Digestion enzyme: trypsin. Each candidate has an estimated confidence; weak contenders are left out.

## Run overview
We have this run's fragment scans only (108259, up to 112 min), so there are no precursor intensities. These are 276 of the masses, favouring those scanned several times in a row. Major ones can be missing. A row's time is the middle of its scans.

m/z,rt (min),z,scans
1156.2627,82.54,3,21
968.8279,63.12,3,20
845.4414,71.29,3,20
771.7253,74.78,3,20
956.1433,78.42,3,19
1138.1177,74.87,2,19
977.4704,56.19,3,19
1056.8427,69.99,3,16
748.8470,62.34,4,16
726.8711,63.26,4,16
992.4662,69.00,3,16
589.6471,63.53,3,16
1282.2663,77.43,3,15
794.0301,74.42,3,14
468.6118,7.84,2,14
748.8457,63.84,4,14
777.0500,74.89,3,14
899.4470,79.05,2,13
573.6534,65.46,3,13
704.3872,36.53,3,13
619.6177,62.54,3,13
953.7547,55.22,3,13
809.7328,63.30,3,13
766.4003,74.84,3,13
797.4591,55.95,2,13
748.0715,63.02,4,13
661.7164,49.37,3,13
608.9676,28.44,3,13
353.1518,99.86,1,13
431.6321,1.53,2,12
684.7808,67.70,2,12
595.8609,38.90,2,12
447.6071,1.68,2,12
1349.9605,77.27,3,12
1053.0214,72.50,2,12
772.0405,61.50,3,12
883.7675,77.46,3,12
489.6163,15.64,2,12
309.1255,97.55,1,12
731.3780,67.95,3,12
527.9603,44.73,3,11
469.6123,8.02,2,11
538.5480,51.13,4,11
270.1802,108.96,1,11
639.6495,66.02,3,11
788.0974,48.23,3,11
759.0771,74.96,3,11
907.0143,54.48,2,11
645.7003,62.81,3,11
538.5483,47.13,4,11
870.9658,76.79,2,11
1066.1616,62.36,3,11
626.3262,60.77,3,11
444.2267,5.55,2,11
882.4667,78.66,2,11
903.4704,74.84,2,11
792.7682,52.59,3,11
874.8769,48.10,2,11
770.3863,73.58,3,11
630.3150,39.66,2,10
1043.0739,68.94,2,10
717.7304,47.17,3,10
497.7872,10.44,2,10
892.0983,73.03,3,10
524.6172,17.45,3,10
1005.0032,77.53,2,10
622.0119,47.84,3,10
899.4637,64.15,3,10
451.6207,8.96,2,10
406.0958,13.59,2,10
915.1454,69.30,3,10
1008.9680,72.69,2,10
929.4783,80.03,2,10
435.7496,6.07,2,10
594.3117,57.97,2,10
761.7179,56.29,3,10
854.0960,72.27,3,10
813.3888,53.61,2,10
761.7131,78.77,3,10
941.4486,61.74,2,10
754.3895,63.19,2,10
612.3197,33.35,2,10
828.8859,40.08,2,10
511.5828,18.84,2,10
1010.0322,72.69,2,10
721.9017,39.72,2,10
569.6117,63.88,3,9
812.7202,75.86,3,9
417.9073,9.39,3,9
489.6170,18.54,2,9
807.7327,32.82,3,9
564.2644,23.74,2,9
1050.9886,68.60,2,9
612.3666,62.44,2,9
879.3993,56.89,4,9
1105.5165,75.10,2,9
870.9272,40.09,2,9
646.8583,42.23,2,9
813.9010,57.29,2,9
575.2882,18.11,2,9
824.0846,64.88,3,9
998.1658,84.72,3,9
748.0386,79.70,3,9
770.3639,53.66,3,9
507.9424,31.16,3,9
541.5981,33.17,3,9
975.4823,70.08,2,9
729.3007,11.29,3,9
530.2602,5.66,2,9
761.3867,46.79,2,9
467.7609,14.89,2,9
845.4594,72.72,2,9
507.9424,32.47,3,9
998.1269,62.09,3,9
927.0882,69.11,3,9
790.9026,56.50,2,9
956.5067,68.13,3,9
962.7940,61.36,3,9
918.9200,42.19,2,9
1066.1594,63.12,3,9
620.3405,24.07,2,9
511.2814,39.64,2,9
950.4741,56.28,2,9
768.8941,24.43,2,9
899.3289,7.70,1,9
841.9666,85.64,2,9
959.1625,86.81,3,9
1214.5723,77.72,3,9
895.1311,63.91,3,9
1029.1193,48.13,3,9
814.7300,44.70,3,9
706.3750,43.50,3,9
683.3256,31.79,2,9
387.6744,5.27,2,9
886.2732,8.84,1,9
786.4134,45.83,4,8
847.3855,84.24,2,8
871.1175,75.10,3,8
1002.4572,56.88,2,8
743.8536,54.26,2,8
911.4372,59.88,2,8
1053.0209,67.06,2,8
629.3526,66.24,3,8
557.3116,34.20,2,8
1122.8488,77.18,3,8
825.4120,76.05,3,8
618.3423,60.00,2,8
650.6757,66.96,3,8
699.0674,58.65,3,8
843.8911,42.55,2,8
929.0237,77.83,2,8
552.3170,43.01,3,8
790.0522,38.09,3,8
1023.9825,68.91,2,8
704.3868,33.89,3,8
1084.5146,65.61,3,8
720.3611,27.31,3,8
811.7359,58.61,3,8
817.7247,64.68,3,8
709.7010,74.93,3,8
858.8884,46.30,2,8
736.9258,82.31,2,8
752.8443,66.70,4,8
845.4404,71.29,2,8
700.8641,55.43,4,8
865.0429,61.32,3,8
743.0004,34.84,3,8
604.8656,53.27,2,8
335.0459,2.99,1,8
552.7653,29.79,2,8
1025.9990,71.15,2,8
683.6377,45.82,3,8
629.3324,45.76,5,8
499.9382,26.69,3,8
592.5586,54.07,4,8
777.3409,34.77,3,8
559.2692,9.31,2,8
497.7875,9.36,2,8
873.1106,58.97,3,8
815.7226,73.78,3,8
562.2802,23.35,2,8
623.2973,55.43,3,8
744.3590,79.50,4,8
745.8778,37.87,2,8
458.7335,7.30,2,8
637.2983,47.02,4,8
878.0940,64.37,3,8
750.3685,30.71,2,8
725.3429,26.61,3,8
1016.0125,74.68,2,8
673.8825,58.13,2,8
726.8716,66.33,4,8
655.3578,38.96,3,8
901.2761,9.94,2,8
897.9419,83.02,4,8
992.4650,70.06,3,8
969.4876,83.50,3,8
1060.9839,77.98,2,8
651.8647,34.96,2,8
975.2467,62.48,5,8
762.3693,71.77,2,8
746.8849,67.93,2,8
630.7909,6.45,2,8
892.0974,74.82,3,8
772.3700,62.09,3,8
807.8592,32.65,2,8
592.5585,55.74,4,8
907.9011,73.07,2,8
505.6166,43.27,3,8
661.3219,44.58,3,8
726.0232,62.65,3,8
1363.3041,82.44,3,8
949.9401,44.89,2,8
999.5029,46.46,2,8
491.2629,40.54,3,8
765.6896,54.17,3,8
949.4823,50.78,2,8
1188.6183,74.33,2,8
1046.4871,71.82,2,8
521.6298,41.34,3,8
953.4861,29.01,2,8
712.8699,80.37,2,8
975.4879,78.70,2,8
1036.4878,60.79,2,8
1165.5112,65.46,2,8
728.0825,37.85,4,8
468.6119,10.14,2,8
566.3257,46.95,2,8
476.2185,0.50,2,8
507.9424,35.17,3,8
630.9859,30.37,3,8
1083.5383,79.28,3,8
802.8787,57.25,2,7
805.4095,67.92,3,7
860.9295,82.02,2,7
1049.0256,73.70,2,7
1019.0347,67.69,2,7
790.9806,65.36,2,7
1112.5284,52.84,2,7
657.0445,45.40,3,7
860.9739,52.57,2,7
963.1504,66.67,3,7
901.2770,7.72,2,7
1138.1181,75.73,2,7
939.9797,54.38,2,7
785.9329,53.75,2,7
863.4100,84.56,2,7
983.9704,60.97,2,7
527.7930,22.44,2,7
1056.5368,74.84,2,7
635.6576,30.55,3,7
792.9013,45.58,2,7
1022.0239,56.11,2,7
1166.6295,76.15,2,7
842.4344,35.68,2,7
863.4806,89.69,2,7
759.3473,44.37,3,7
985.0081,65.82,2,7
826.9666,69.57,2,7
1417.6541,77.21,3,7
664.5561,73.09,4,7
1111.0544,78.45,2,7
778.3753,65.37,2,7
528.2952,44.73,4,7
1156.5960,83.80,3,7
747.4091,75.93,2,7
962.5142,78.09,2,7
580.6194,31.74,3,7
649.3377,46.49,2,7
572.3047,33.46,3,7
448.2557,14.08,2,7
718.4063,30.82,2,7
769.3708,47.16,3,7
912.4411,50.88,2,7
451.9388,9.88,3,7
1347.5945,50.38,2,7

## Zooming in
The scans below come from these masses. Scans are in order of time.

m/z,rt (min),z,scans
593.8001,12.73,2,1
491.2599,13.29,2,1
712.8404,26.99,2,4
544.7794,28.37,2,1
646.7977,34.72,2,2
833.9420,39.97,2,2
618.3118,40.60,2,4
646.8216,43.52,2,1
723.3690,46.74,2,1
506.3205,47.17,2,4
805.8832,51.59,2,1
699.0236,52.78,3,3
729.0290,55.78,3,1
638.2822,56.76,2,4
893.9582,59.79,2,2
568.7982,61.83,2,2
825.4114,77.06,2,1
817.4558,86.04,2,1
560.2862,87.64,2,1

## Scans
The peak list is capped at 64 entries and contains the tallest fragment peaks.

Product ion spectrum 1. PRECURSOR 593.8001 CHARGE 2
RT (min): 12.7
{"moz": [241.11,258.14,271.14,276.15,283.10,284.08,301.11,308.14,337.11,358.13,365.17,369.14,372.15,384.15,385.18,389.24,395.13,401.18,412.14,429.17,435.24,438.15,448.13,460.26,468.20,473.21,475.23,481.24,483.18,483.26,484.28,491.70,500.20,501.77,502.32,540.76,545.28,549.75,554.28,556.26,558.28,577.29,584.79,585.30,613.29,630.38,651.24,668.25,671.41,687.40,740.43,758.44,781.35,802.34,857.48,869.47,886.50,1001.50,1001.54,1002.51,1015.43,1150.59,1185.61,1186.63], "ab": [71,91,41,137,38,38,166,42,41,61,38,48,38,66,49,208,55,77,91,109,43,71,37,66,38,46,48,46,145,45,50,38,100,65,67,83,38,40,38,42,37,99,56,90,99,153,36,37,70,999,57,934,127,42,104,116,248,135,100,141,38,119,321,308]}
Interpreted peaks: y2-H2O = 258.14, y2 = 276.15, b3-NH3 = 284.08, b3 = 301.11, DQAG internal = 372.15, y3 = 389.24, a4 = 401.18, b4-NH3 = 412.14, b4 = 429.17, y8-NH3^2 = 435.24, b5-NH3 = 483.18, b5 = 500.20, y4 = 502.32, y10^2 = 558.28, p-H2O^2 = 584.79, p-NH3^2 = 585.30, y5 = 630.38, b7-NH3 = 668.25, y6 = 687.40, y7-H2O = 740.43, y7 = 758.44, b8-NH3 = 781.35, y8-NH3 = 869.47, y8 = 886.50, y9 = 1001.54
Assignment: ANDQAGQILEK (0.99)

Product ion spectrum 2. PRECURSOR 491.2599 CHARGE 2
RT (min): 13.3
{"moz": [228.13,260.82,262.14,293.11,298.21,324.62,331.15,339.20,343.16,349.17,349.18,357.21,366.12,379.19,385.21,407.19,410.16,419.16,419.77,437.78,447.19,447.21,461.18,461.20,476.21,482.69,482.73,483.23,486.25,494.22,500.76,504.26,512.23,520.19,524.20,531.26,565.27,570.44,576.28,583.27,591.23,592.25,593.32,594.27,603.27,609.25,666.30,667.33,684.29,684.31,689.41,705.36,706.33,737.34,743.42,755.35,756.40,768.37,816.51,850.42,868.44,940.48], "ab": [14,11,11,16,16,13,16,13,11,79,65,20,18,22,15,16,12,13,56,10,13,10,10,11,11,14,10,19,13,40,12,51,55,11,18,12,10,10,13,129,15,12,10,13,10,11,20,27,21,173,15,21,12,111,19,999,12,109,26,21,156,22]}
Interpreted peaks: y2 = 262.14, b3 = 298.21, y3-H2O = 331.15, y3 = 349.17, IATA internal = 357.21, YSD internal = 366.12, ATAY internal = 407.19, y4-H2O = 494.22, y4 = 512.23, y5 = 583.27, y6-H2O = 666.30, y6 = 684.31, y7-H2O = 737.34, y7 = 755.35, y8-H2O = 850.42, y8 = 868.44
Assignment: LIATAYSDK (0.99)

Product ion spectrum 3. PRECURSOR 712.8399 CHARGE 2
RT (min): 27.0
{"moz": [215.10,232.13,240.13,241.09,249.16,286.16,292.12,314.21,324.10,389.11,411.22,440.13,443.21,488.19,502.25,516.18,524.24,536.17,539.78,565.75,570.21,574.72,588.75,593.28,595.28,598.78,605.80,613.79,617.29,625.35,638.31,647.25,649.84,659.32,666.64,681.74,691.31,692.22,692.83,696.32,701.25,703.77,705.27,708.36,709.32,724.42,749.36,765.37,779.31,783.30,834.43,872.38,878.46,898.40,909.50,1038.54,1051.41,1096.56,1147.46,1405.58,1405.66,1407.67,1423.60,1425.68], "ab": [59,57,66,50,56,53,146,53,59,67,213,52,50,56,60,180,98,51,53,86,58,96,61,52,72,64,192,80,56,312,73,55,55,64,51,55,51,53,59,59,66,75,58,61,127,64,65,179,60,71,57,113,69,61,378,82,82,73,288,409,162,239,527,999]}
Interpreted peaks: b2 = 215.10, VTL internal = 314.21, y3 = 411.22, b5 = 516.18, y10-NH3^2 = 539.78, y11^2 = 605.80, y5 = 625.35, y6 = 724.42, b8-NH3 = 783.30, y8 = 909.50, y9 = 1038.54
Assignment: VN(+0.98)DGEGQVTLTYK (0.98)

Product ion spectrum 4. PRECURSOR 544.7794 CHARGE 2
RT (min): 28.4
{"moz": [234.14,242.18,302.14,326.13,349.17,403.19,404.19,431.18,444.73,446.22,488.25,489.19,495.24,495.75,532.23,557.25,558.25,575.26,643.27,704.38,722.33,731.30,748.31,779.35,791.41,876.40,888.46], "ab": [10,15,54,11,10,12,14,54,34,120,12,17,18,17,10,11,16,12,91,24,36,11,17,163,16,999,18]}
Interpreted peaks: y2 = 234.14, PGF internal = 302.14, y3 = 349.17, PGFE internal = 431.18, y4 = 446.22, FEPD internal = 489.19, y9^2 = 495.24, y5-H2O = 557.25, y5 = 575.26, y6 = 722.33, y7 = 779.35, y8 = 876.40
Assignment: VLPGFEPDSK (0.99)

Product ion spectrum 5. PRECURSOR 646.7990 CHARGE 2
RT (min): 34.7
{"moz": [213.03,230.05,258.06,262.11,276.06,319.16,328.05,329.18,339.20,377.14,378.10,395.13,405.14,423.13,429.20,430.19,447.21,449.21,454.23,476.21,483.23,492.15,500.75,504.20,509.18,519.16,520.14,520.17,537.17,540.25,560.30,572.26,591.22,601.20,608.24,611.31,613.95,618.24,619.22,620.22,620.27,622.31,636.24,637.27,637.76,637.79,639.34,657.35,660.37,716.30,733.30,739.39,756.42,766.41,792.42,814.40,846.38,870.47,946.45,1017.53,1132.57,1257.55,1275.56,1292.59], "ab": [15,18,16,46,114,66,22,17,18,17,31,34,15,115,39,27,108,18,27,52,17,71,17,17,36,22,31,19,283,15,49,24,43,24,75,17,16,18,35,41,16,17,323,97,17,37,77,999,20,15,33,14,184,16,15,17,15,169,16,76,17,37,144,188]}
Interpreted peaks: b2 = 276.06, y3 = 319.16, y6^2 = 329.18, PLQ internal = 339.20, a3 = 395.13, b3 = 423.13, y4-H2O = 429.20, y4-NH3 = 430.19, y4 = 447.21, PLQD internal = 454.23, DFNV internal = 476.21, y9-NH3^2 = 500.75, a4 = 509.18, b4-H2O = 519.16, b4-NH3 = 520.14, b4 = 537.17, y5 = 560.30, a5 = 608.24, b5-H2O = 618.24, b5-NH3 = 619.22, b5 = 636.24, p-H2O^2 = 637.79, y6-H2O = 639.34, y6 = 657.35, b6 = 733.30, y7-NH3 = 739.39, y7 = 756.42, b7 = 846.38, y8 = 870.47, y9 = 1017.53, y10 = 1132.57, p = 1292.59
Assignment: C(+57.02)DFNVPLQDGK (0.99)

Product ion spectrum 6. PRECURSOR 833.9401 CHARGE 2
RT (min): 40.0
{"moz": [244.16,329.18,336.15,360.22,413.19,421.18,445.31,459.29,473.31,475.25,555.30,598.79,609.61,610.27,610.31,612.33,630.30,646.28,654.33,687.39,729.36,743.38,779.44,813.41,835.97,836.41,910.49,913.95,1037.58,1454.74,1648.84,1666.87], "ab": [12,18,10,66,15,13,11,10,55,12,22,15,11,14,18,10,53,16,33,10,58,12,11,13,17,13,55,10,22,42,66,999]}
Interpreted peaks: y2 = 244.16, b3 = 360.22, a4 = 445.31, b4 = 473.31, y6 = 630.30, y12^2 = 654.33, b6 = 687.39, y7 = 729.36, b9 = 1037.58, y13 = 1454.74, p = 1666.87
Assignment: LVFIVDHNVPSDSPK (0.90)

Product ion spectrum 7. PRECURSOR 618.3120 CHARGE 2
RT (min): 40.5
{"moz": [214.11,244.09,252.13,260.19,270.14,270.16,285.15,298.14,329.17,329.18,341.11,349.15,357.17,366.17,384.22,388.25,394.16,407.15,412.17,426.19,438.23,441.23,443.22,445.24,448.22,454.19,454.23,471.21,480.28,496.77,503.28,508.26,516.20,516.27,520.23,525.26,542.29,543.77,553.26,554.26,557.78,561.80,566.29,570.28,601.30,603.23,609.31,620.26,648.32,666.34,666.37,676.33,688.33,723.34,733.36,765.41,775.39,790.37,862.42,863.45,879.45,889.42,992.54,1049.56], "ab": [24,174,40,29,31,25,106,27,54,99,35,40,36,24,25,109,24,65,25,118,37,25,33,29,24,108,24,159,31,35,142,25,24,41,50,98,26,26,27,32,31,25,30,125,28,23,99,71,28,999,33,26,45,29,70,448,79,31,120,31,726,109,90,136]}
Interpreted peaks: NV internal = 214.11, b3 = 244.09, y2 = 260.19, b4 = 357.17, GLNV internal = 384.22, y3 = 388.25, a5 = 443.22, b5-NH3 = 454.19, b5 = 471.21, y8^2 = 496.77, y4 = 503.28, y9-H2O^2 = 516.27, YDQI internal = 520.23, b6-NH3 = 553.26, b6 = 570.28, p-H2O^2 = 609.31, y5-H2O = 648.32, y5 = 666.34, b7 = 733.36, y6 = 765.41, y7-NH3 = 862.42, y7 = 879.45, y8 = 992.54, y9 = 1049.56
Assignment: DAGLNVYDQIK (0.99)

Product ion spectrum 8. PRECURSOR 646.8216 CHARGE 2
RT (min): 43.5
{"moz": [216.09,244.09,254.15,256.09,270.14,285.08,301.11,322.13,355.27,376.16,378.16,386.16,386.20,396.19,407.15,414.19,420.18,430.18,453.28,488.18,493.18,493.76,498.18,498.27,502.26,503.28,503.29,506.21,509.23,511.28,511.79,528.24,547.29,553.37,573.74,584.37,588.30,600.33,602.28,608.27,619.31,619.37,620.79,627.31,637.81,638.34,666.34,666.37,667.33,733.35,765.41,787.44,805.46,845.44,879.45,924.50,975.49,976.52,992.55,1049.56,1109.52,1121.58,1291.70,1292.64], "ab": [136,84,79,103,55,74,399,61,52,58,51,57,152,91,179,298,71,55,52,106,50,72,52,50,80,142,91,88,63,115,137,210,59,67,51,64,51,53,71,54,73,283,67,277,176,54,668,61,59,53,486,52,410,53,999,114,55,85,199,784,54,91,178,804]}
Compared with scan 7, the neutral mass is about 57.02 Da heavier. The peaks in common include that scan's y4, y5, y6, y7, y8 and y9. Shifted by that mass: scan 7's b3 to 301.11, b4 to 414.19, b5 to 528.24, b6 to 627.31.
Interpreted peaks: b2 = 244.09, b3 = 301.11, VYD internal = 378.16, a4 = 386.20, b4-H2O = 396.19, YDQ internal = 407.15, b4 = 414.19, y4 = 503.28, b5 = 528.24, b6 = 627.31, p-H2O^2 = 637.81, y5 = 666.34, y6 = 765.41, y7 = 879.45, y8-NH3 = 975.49, y8 = 992.55, y9 = 1049.56, p = 1292.64
Assignment: (+57.02)-DAGLNVYDQIK (0.70)

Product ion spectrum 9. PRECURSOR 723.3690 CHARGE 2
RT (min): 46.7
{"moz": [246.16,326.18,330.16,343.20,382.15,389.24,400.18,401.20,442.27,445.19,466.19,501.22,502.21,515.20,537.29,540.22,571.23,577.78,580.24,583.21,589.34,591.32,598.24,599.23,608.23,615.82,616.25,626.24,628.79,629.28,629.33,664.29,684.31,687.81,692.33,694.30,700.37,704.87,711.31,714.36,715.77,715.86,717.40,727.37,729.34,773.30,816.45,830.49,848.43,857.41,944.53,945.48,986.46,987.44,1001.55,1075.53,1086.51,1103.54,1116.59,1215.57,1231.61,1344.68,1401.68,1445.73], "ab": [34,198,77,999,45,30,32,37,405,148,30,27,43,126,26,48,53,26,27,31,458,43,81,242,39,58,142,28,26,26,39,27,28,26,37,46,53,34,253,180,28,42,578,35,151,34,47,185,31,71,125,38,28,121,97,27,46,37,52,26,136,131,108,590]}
Interpreted peaks: y2 = 246.16, y3-NH3 = 326.18, b3 = 330.16, y3 = 343.20, DGNL internal = 400.18, y4 = 442.27, b4 = 445.19, b5 = 502.21, y5 = 589.34, b6-H2O = 598.24, b6-NH3 = 599.23, b6 = 616.25, y6-NH3 = 700.37, p-H2O^2 = 714.36, y6 = 717.40, b7 = 729.34, y7 = 830.49, b8 = 857.41, y8 = 944.53, b9-H2O = 986.46, b9-NH3 = 987.44, y9 = 1001.55, a10 = 1075.53, b10-NH3 = 1086.51, b10 = 1103.54, y10 = 1116.59, y11 = 1231.61, y12 = 1344.68, p = 1445.73
Assignment: TLDDGNLQFVPAR (0.99)

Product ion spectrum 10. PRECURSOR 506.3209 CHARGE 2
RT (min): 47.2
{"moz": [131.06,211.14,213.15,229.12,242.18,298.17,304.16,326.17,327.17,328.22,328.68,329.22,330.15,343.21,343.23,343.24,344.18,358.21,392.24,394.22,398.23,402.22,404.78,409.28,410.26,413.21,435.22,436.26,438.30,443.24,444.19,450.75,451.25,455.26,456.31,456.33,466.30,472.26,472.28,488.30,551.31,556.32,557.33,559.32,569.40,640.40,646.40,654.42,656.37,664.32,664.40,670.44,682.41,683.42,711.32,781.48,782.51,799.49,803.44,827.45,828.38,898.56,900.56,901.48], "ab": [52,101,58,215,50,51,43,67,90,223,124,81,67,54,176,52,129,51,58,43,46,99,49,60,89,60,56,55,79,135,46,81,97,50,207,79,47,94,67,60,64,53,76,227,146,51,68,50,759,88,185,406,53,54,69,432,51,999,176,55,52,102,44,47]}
Interpreted peaks: ETL-H2O internal = 326.17, y3 = 328.22, TLK internal = 343.23, ETL internal = 344.18, y4-H2O = 438.30, b4 = 443.24, y4 = 456.31, b5 = 556.32, y5 = 569.40, y6 = 670.44, b7 = 781.48, y7 = 799.49, y8 = 898.56
Assignment: LVETLKPLV (0.99)

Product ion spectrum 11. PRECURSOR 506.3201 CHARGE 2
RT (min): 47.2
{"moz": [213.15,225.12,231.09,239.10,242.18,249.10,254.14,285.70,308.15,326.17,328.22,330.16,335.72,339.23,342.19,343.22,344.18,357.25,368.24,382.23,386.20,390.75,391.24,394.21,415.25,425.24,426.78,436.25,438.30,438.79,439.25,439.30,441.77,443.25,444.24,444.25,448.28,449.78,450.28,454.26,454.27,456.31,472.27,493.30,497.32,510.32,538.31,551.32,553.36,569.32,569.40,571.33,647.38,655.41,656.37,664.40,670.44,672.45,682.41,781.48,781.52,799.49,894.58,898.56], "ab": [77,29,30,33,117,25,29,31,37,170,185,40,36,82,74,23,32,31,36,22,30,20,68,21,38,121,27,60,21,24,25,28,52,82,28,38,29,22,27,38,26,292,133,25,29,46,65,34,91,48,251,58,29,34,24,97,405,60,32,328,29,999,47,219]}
Same precursor as scan 10 and at about the same time. The peaks in common include scan 10's b4, b7, y3, y4, y5, y6, y7 and y8.
Interpreted peaks: b2 = 213.15, ETL-H2O internal = 326.17, y3 = 328.22, VET internal = 330.16, y6^2 = 335.72, LKP internal = 339.23, b3 = 342.19, ETL internal = 344.18, b7-H2O^2 = 382.23, b7^2 = 391.24, a4 = 415.25, b4-H2O = 425.24, y4-H2O = 438.30, b4 = 443.25, y8^2 = 449.78, y4 = 456.31, ETLK internal = 472.27, p-H2O^2 = 497.32, b5-H2O = 538.31, y5 = 569.40, y6 = 670.44, b7 = 781.48, y7 = 799.49, y8 = 898.56
Assignment: LVETLKPLV (0.99)

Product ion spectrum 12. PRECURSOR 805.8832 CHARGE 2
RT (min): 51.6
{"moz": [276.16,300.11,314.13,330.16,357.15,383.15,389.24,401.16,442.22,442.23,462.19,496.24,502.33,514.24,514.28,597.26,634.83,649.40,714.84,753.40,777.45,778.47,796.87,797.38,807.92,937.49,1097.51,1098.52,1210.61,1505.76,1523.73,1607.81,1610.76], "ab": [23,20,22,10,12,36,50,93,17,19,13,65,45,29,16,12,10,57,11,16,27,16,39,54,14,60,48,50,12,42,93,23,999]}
Interpreted peaks: y2 = 276.16, b3 = 300.11, PDT internal = 314.13, DTI internal = 330.16, b4-H2O = 383.15, y3 = 389.24, b4 = 401.16, b5-H2O = 496.24, y4 = 502.33, b5 = 514.24, y5 = 649.40, y6 = 777.45, p-H2O^2 = 796.87, p-NH3^2 = 797.38, y7 = 937.49, y8 = 1097.51, y8+i = 1098.52, y9 = 1210.61, y12 = 1523.73, p = 1610.76
Assignment: SPDTIC(+57.02)C(+57.02)QFLITR (0.99)

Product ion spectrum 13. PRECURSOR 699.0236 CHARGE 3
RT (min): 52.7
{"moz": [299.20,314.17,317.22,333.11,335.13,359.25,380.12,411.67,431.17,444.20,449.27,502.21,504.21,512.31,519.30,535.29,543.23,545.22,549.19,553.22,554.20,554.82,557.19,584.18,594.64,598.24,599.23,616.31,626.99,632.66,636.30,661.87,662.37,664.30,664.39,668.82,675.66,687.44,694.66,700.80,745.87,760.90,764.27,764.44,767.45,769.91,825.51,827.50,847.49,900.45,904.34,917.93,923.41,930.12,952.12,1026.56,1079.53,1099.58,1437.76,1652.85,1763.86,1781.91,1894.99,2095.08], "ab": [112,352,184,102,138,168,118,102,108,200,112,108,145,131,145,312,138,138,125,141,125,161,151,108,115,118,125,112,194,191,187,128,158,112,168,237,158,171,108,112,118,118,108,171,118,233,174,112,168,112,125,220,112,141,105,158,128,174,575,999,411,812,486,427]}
Interpreted peaks: y3-H2O = 299.20, b3 = 314.17, y3 = 317.22, TDDV internal = 431.17, y11^2 = 519.30, y12^2 = 554.82, y18^3 = 594.64, y14^2 = 661.87, y14^2+i = 662.37, y7 = 687.44, y16-H2O^2 = 760.90, y16^2 = 769.91, y15 = 1437.76, y17 = 1652.85, y18-H2O = 1763.86, y18 = 1781.91, y19 = 1894.99
Assignment: AELENTDDVAAAAHLGTVIGK (0.99)

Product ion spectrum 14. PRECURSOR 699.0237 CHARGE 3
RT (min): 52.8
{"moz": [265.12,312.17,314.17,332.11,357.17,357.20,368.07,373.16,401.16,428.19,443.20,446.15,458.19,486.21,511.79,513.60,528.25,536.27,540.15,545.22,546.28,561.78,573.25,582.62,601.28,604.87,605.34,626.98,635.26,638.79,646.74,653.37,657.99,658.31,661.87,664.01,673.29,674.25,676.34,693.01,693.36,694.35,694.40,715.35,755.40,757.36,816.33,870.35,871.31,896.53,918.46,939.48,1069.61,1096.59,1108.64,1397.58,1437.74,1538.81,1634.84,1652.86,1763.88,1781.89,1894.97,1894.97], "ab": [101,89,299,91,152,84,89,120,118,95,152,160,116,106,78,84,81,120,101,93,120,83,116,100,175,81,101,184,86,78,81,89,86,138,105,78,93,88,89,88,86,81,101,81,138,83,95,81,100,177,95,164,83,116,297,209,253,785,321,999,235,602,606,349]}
Same precursor as scan 13 and at about the same time. Shared peaks include scan 13's b3, y14^2, y15, y17, y18 and y19.
Interpreted peaks: b3 = 314.17, TDD internal = 332.11, NTDD internal = 446.15, y14-NH3^2 = 653.37, b6 = 658.31, y14^2 = 661.87, p-H2O^3 = 693.01, p-NH3^3 = 693.36, b8-H2O = 870.35, b8-NH3 = 871.31, y19-NH3^2 = 939.48, y12 = 1108.64, y15 = 1437.74, y16 = 1538.81, y17-H2O = 1634.84, y17 = 1652.86, y18-H2O = 1763.88, y18 = 1781.89, y19 = 1894.97
Assignment: AELENTDDVAAAAHLGTVIGK (0.90)

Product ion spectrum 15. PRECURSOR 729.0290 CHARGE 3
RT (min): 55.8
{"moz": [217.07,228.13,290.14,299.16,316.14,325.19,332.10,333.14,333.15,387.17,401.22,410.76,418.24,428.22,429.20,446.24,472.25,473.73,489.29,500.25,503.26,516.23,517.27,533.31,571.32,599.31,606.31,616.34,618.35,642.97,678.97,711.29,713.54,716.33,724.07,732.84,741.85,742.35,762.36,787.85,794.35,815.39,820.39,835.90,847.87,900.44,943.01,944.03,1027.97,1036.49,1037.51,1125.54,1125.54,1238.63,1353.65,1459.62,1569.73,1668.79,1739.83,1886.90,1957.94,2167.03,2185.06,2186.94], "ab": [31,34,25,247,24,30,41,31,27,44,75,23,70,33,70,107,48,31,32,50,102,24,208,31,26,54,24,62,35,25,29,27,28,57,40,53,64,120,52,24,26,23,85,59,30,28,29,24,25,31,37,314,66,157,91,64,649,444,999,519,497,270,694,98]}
Interpreted peaks: b2 = 228.13, b3 = 299.16, NAF internal = 333.15, b4-H2O = 428.22, b4-NH3 = 429.20, b4 = 446.24, b5-NH3 = 500.25, b5 = 517.27, b6-NH3 = 599.31, b6 = 616.34, y13-H2O^2 = 732.84, y13^2 = 741.85, b8-NH3 = 815.39, y7 = 820.39, b16-NH3^2 = 847.87, y19-NH3^2 = 1027.97, y19^2 = 1036.49, y10 = 1125.54, y11 = 1238.63, y12 = 1353.65, y14 = 1569.73, y15 = 1668.79, y16 = 1739.83, y17 = 1886.90, y18 = 1957.94, p = 2185.06
Assignment: INAFAVSEDLPAHGEC(+57.02)VLSR (0.99)

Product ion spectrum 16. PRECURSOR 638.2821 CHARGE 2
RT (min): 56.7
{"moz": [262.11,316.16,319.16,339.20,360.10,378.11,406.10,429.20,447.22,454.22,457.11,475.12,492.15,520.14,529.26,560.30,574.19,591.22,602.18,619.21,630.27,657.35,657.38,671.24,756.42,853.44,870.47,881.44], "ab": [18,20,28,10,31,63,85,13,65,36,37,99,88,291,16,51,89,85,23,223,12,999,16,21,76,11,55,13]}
Against scan 5, the neutral mass is about 17.03 Da lighter. Recurring here: scan 5's y3, y4, y5, y6, y7 and y8. Shifted by that mass: that scan's b3 to 406.10, b4 to 520.14, b5 to 619.21.
Interpreted peaks: y3 = 319.16, PLQ internal = 339.20, a3 = 378.11, b3 = 406.10, y4-H2O = 429.20, y4 = 447.22, PLQD internal = 454.22, a4 = 492.15, b4 = 520.14, y5 = 560.30, a5 = 591.22, b5-NH3 = 602.18, b5 = 619.21, y6 = 657.35, y7 = 756.42, y8-NH3 = 853.44, y8 = 870.47
Assignment: C(+39.99)DFNVPLQDGK (0.70)

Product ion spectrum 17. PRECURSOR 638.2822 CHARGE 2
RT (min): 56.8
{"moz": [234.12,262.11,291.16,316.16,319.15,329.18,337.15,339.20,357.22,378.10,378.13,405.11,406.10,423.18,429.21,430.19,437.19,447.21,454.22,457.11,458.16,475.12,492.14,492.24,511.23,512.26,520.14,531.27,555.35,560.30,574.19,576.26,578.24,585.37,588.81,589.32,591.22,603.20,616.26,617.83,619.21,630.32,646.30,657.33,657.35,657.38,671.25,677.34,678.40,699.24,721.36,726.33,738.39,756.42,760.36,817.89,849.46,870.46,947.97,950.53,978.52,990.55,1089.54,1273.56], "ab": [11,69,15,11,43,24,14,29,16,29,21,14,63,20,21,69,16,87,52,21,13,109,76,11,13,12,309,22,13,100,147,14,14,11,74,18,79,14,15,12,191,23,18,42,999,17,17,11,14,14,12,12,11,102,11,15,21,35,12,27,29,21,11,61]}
Relative to scan 5, the neutral mass is about 17.03 Da lighter. Recurring here: scan 5's y3, y4, y5, y6, y6^2, y7 and y8. Shifted by that mass: that scan's b3 to 406.10, b4 to 520.14, b5 to 619.21.
Interpreted peaks: y3 = 319.15, y6^2 = 329.18, a3 = 378.10, b3 = 406.10, y4-H2O = 429.21, y4-NH3 = 430.19, y4 = 447.21, PLQD internal = 454.22, b4 = 520.14, y5 = 560.30, a5 = 591.22, b5 = 619.21, y6 = 657.35, b6-NH3 = 699.24, y7 = 756.42, y8 = 870.46
Assignment: C(+39.99)DFNVPLQDGK (0.70)

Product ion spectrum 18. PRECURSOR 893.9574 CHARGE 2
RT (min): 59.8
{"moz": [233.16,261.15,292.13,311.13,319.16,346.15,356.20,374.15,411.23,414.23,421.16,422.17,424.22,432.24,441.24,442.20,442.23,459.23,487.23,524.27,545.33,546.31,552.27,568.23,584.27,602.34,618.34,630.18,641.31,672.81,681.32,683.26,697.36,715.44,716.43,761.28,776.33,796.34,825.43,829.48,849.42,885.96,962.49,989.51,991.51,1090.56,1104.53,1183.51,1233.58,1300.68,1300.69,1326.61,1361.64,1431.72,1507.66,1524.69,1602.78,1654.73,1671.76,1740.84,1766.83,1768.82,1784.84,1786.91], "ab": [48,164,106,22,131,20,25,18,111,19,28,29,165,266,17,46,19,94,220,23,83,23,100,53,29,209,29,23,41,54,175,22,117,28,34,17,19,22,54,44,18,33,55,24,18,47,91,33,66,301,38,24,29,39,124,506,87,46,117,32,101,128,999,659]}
Interpreted peaks: b5 = 356.20, a6 = 459.23, b6 = 487.23, b7 = 584.27, y6 = 618.34, b8 = 697.36, b10 = 825.43, y8 = 849.42, y9 = 962.49, y11 = 1090.56, y13 = 1300.69, y14 = 1431.72, y17 = 1602.78, p = 1786.91
Assignment: ALGGGMPIGAIC(+57.02)ATAEVAK (0.90)
Another precursor seems to contribute: IFYQEDC(+57.02)NLGLLDGK (2+, m/z 892.92): y3 = 319.16, b3 = 424.22, y4 = 432.24, y5 = 545.33, b4 = 552.27, y6 = 602.34, b5 = 681.32, b6 = 796.34, y8 = 829.48, y9 = 989.51, y10 = 1104.53, y13 = 1524.69, y14 = 1671.76

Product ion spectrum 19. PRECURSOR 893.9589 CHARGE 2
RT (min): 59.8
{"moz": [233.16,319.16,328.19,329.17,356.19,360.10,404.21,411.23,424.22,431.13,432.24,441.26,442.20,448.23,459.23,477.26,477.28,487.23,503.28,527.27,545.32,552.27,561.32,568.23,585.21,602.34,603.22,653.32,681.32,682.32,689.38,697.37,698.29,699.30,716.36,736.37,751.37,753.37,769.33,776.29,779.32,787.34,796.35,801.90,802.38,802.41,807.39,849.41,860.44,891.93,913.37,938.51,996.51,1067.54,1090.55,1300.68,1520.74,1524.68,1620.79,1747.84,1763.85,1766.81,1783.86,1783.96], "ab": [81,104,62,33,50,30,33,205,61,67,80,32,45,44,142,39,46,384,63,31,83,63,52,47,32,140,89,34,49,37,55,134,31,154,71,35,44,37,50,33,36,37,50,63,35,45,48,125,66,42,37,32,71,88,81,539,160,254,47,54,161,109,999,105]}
Same precursor as scan 18 and at about the same time. Recurring here: that scan's b5, b6, b8, y8, y11 and y13.
Interpreted peaks: a5 = 328.19, b5 = 356.19, b6 = 487.23, y7 = 689.38, b8 = 697.37, y14^2 = 716.36, b9-H2O = 736.37, y17^2 = 801.90, y8 = 849.41, b11 = 938.51, y11 = 1090.55, y13 = 1300.68
Assignment: ALGGGMPIGAIC(+57.02)ATAEVAK (0.90)
Another precursor seems to contribute: IFYQEDC(+57.02)NLGLLDGK (2+, m/z 892.92): b3 = 424.22, y4 = 432.24, b4 = 552.27, y6 = 602.34, b5 = 681.32, b6 = 796.35, y13 = 1524.68

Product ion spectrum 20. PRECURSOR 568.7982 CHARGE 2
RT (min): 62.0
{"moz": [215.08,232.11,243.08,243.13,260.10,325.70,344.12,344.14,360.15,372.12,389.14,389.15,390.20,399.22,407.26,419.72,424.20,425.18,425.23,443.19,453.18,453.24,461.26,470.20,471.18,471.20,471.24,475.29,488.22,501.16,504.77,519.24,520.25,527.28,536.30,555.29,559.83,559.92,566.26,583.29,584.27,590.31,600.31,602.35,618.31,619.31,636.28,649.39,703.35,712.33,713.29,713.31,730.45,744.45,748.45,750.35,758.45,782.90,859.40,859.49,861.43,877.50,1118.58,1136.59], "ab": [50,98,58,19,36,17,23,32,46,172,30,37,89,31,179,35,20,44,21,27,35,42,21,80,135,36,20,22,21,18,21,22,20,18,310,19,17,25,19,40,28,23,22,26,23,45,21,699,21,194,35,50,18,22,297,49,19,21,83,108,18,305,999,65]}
Interpreted peaks: a2 = 232.11, b2-NH3 = 243.08, b2 = 260.10, MEV internal = 360.15, b3-NH3 = 372.12, b3 = 389.14, LEF internal = 390.20, y3 = 407.26, b4-H2O = 470.20, b4-NH3 = 471.18, b4 = 488.22, y8^2 = 504.77, y4 = 536.30, b5-H2O = 583.29, b5-NH3 = 584.27, y5 = 649.39, b6-H2O = 712.33, b6-NH3 = 713.31, y6-H2O = 730.45, y6 = 748.45, b7-H2O = 859.40, y7-H2O = 859.49, y7 = 877.50, p = 1136.59
Assignment: QMEVLEFIK (0.99)

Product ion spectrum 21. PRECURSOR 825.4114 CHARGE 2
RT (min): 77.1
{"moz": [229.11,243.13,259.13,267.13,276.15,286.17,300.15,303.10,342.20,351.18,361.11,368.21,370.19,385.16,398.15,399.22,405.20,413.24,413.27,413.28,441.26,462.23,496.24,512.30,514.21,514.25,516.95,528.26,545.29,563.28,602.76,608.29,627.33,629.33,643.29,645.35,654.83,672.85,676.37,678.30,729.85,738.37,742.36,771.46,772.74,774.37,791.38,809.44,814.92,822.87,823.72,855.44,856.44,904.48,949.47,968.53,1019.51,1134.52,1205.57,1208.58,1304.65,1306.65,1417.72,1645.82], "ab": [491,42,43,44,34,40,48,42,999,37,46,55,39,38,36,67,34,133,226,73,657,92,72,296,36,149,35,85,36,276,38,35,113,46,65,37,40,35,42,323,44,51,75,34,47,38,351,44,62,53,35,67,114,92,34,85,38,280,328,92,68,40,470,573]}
Interpreted peaks: no ion series assigned
Assignment: unassigned

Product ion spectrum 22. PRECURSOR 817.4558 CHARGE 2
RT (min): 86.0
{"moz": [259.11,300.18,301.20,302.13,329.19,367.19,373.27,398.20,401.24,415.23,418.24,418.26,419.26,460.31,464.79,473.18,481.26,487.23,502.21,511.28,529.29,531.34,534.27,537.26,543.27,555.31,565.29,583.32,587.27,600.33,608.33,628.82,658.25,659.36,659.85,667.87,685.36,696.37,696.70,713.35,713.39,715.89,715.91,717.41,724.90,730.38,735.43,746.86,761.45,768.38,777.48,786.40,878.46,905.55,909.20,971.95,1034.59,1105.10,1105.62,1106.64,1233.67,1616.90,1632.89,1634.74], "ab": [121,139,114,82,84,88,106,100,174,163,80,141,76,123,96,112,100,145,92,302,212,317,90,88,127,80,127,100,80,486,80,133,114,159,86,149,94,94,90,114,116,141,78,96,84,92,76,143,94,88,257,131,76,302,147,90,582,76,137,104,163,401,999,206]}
Interpreted peaks: b3 = 300.18, y3 = 373.27, b4 = 401.24, y4 = 460.31, b5-H2O = 511.28, b5 = 529.29, y5 = 531.34, b6 = 600.33, y12-H2O^2 = 608.33, y13-NH3^2 = 659.36, y13^2 = 667.87, y14-NH3^2 = 715.89, b8-H2O = 768.38, y7 = 777.48, b8 = 786.40, y9 = 905.55, y10 = 1034.59, y11 = 1105.62, y12 = 1233.67
Assignment: SVLTQAEGAFVASLIK (0.99)

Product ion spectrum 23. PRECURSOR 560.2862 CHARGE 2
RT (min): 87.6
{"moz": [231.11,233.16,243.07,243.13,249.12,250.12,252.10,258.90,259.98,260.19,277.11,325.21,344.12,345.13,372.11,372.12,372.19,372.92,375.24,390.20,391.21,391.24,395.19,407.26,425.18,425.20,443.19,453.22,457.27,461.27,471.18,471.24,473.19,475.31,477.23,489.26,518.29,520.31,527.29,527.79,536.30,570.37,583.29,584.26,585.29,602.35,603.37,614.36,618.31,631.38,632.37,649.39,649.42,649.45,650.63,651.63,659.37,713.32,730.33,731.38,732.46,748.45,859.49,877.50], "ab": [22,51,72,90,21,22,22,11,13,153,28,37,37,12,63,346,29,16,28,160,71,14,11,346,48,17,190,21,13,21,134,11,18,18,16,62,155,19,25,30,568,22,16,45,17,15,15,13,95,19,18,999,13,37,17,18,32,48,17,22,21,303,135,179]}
Compared with scan 20, the neutral mass is about 17.02 Da lighter. Recurring here: scan 20's y3, y4, y5, y6 and y7. Moved by the same mass: that scan's b2 to 243.07, b3 to 372.12, b4 to 471.18.
Interpreted peaks: b2 = 243.07, LE internal = 243.13, y2 = 260.19, a3 = 344.12, b3 = 372.12, LEF-H2O internal = 372.19, LEF internal = 390.20, y3 = 407.26, a4 = 443.19, b4 = 471.18, EVLE internal = 471.24, VLEF internal = 489.26, y4-H2O = 518.29, y4 = 536.30, b5 = 584.26, y5-H2O = 631.38, y5 = 649.39, b6 = 713.32, y6 = 748.45, y7-H2O = 859.49, y7 = 877.50
Assignment: (-17.03)-QMEVLEFIK (0.99)

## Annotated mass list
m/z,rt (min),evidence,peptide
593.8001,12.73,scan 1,ANDQAGQILEK
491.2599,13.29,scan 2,LIATAYSDK
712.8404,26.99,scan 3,VN(+0.98)DGEGQVTLTYK
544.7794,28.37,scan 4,VLPGFEPDSK
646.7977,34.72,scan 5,C(+57.02)DFNVPLQDGK
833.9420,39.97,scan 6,LVFIVDHNVPSDSPK
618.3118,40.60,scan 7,DAGLNVYDQIK
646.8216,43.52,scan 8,(+57.02)-DAGLNVYDQIK (uncertain)
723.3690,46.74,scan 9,TLDDGNLQFVPAR
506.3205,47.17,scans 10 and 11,LVETLKPLV
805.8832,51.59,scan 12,SPDTIC(+57.02)C(+57.02)QFLITR
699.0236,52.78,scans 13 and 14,AELENTDDVAAAAHLGTVIGK
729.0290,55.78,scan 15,INAFAVSEDLPAHGEC(+57.02)VLSR
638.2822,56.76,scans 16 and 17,C(+39.99)DFNVPLQDGK (uncertain)
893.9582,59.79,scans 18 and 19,ALGGGMPIGAIC(+57.02)ATAEVAK
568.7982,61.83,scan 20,QMEVLEFIK
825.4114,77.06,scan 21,unknown
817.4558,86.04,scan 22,SVLTQAEGAFVASLIK
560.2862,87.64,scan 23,(-17.03)-QMEVLEFIK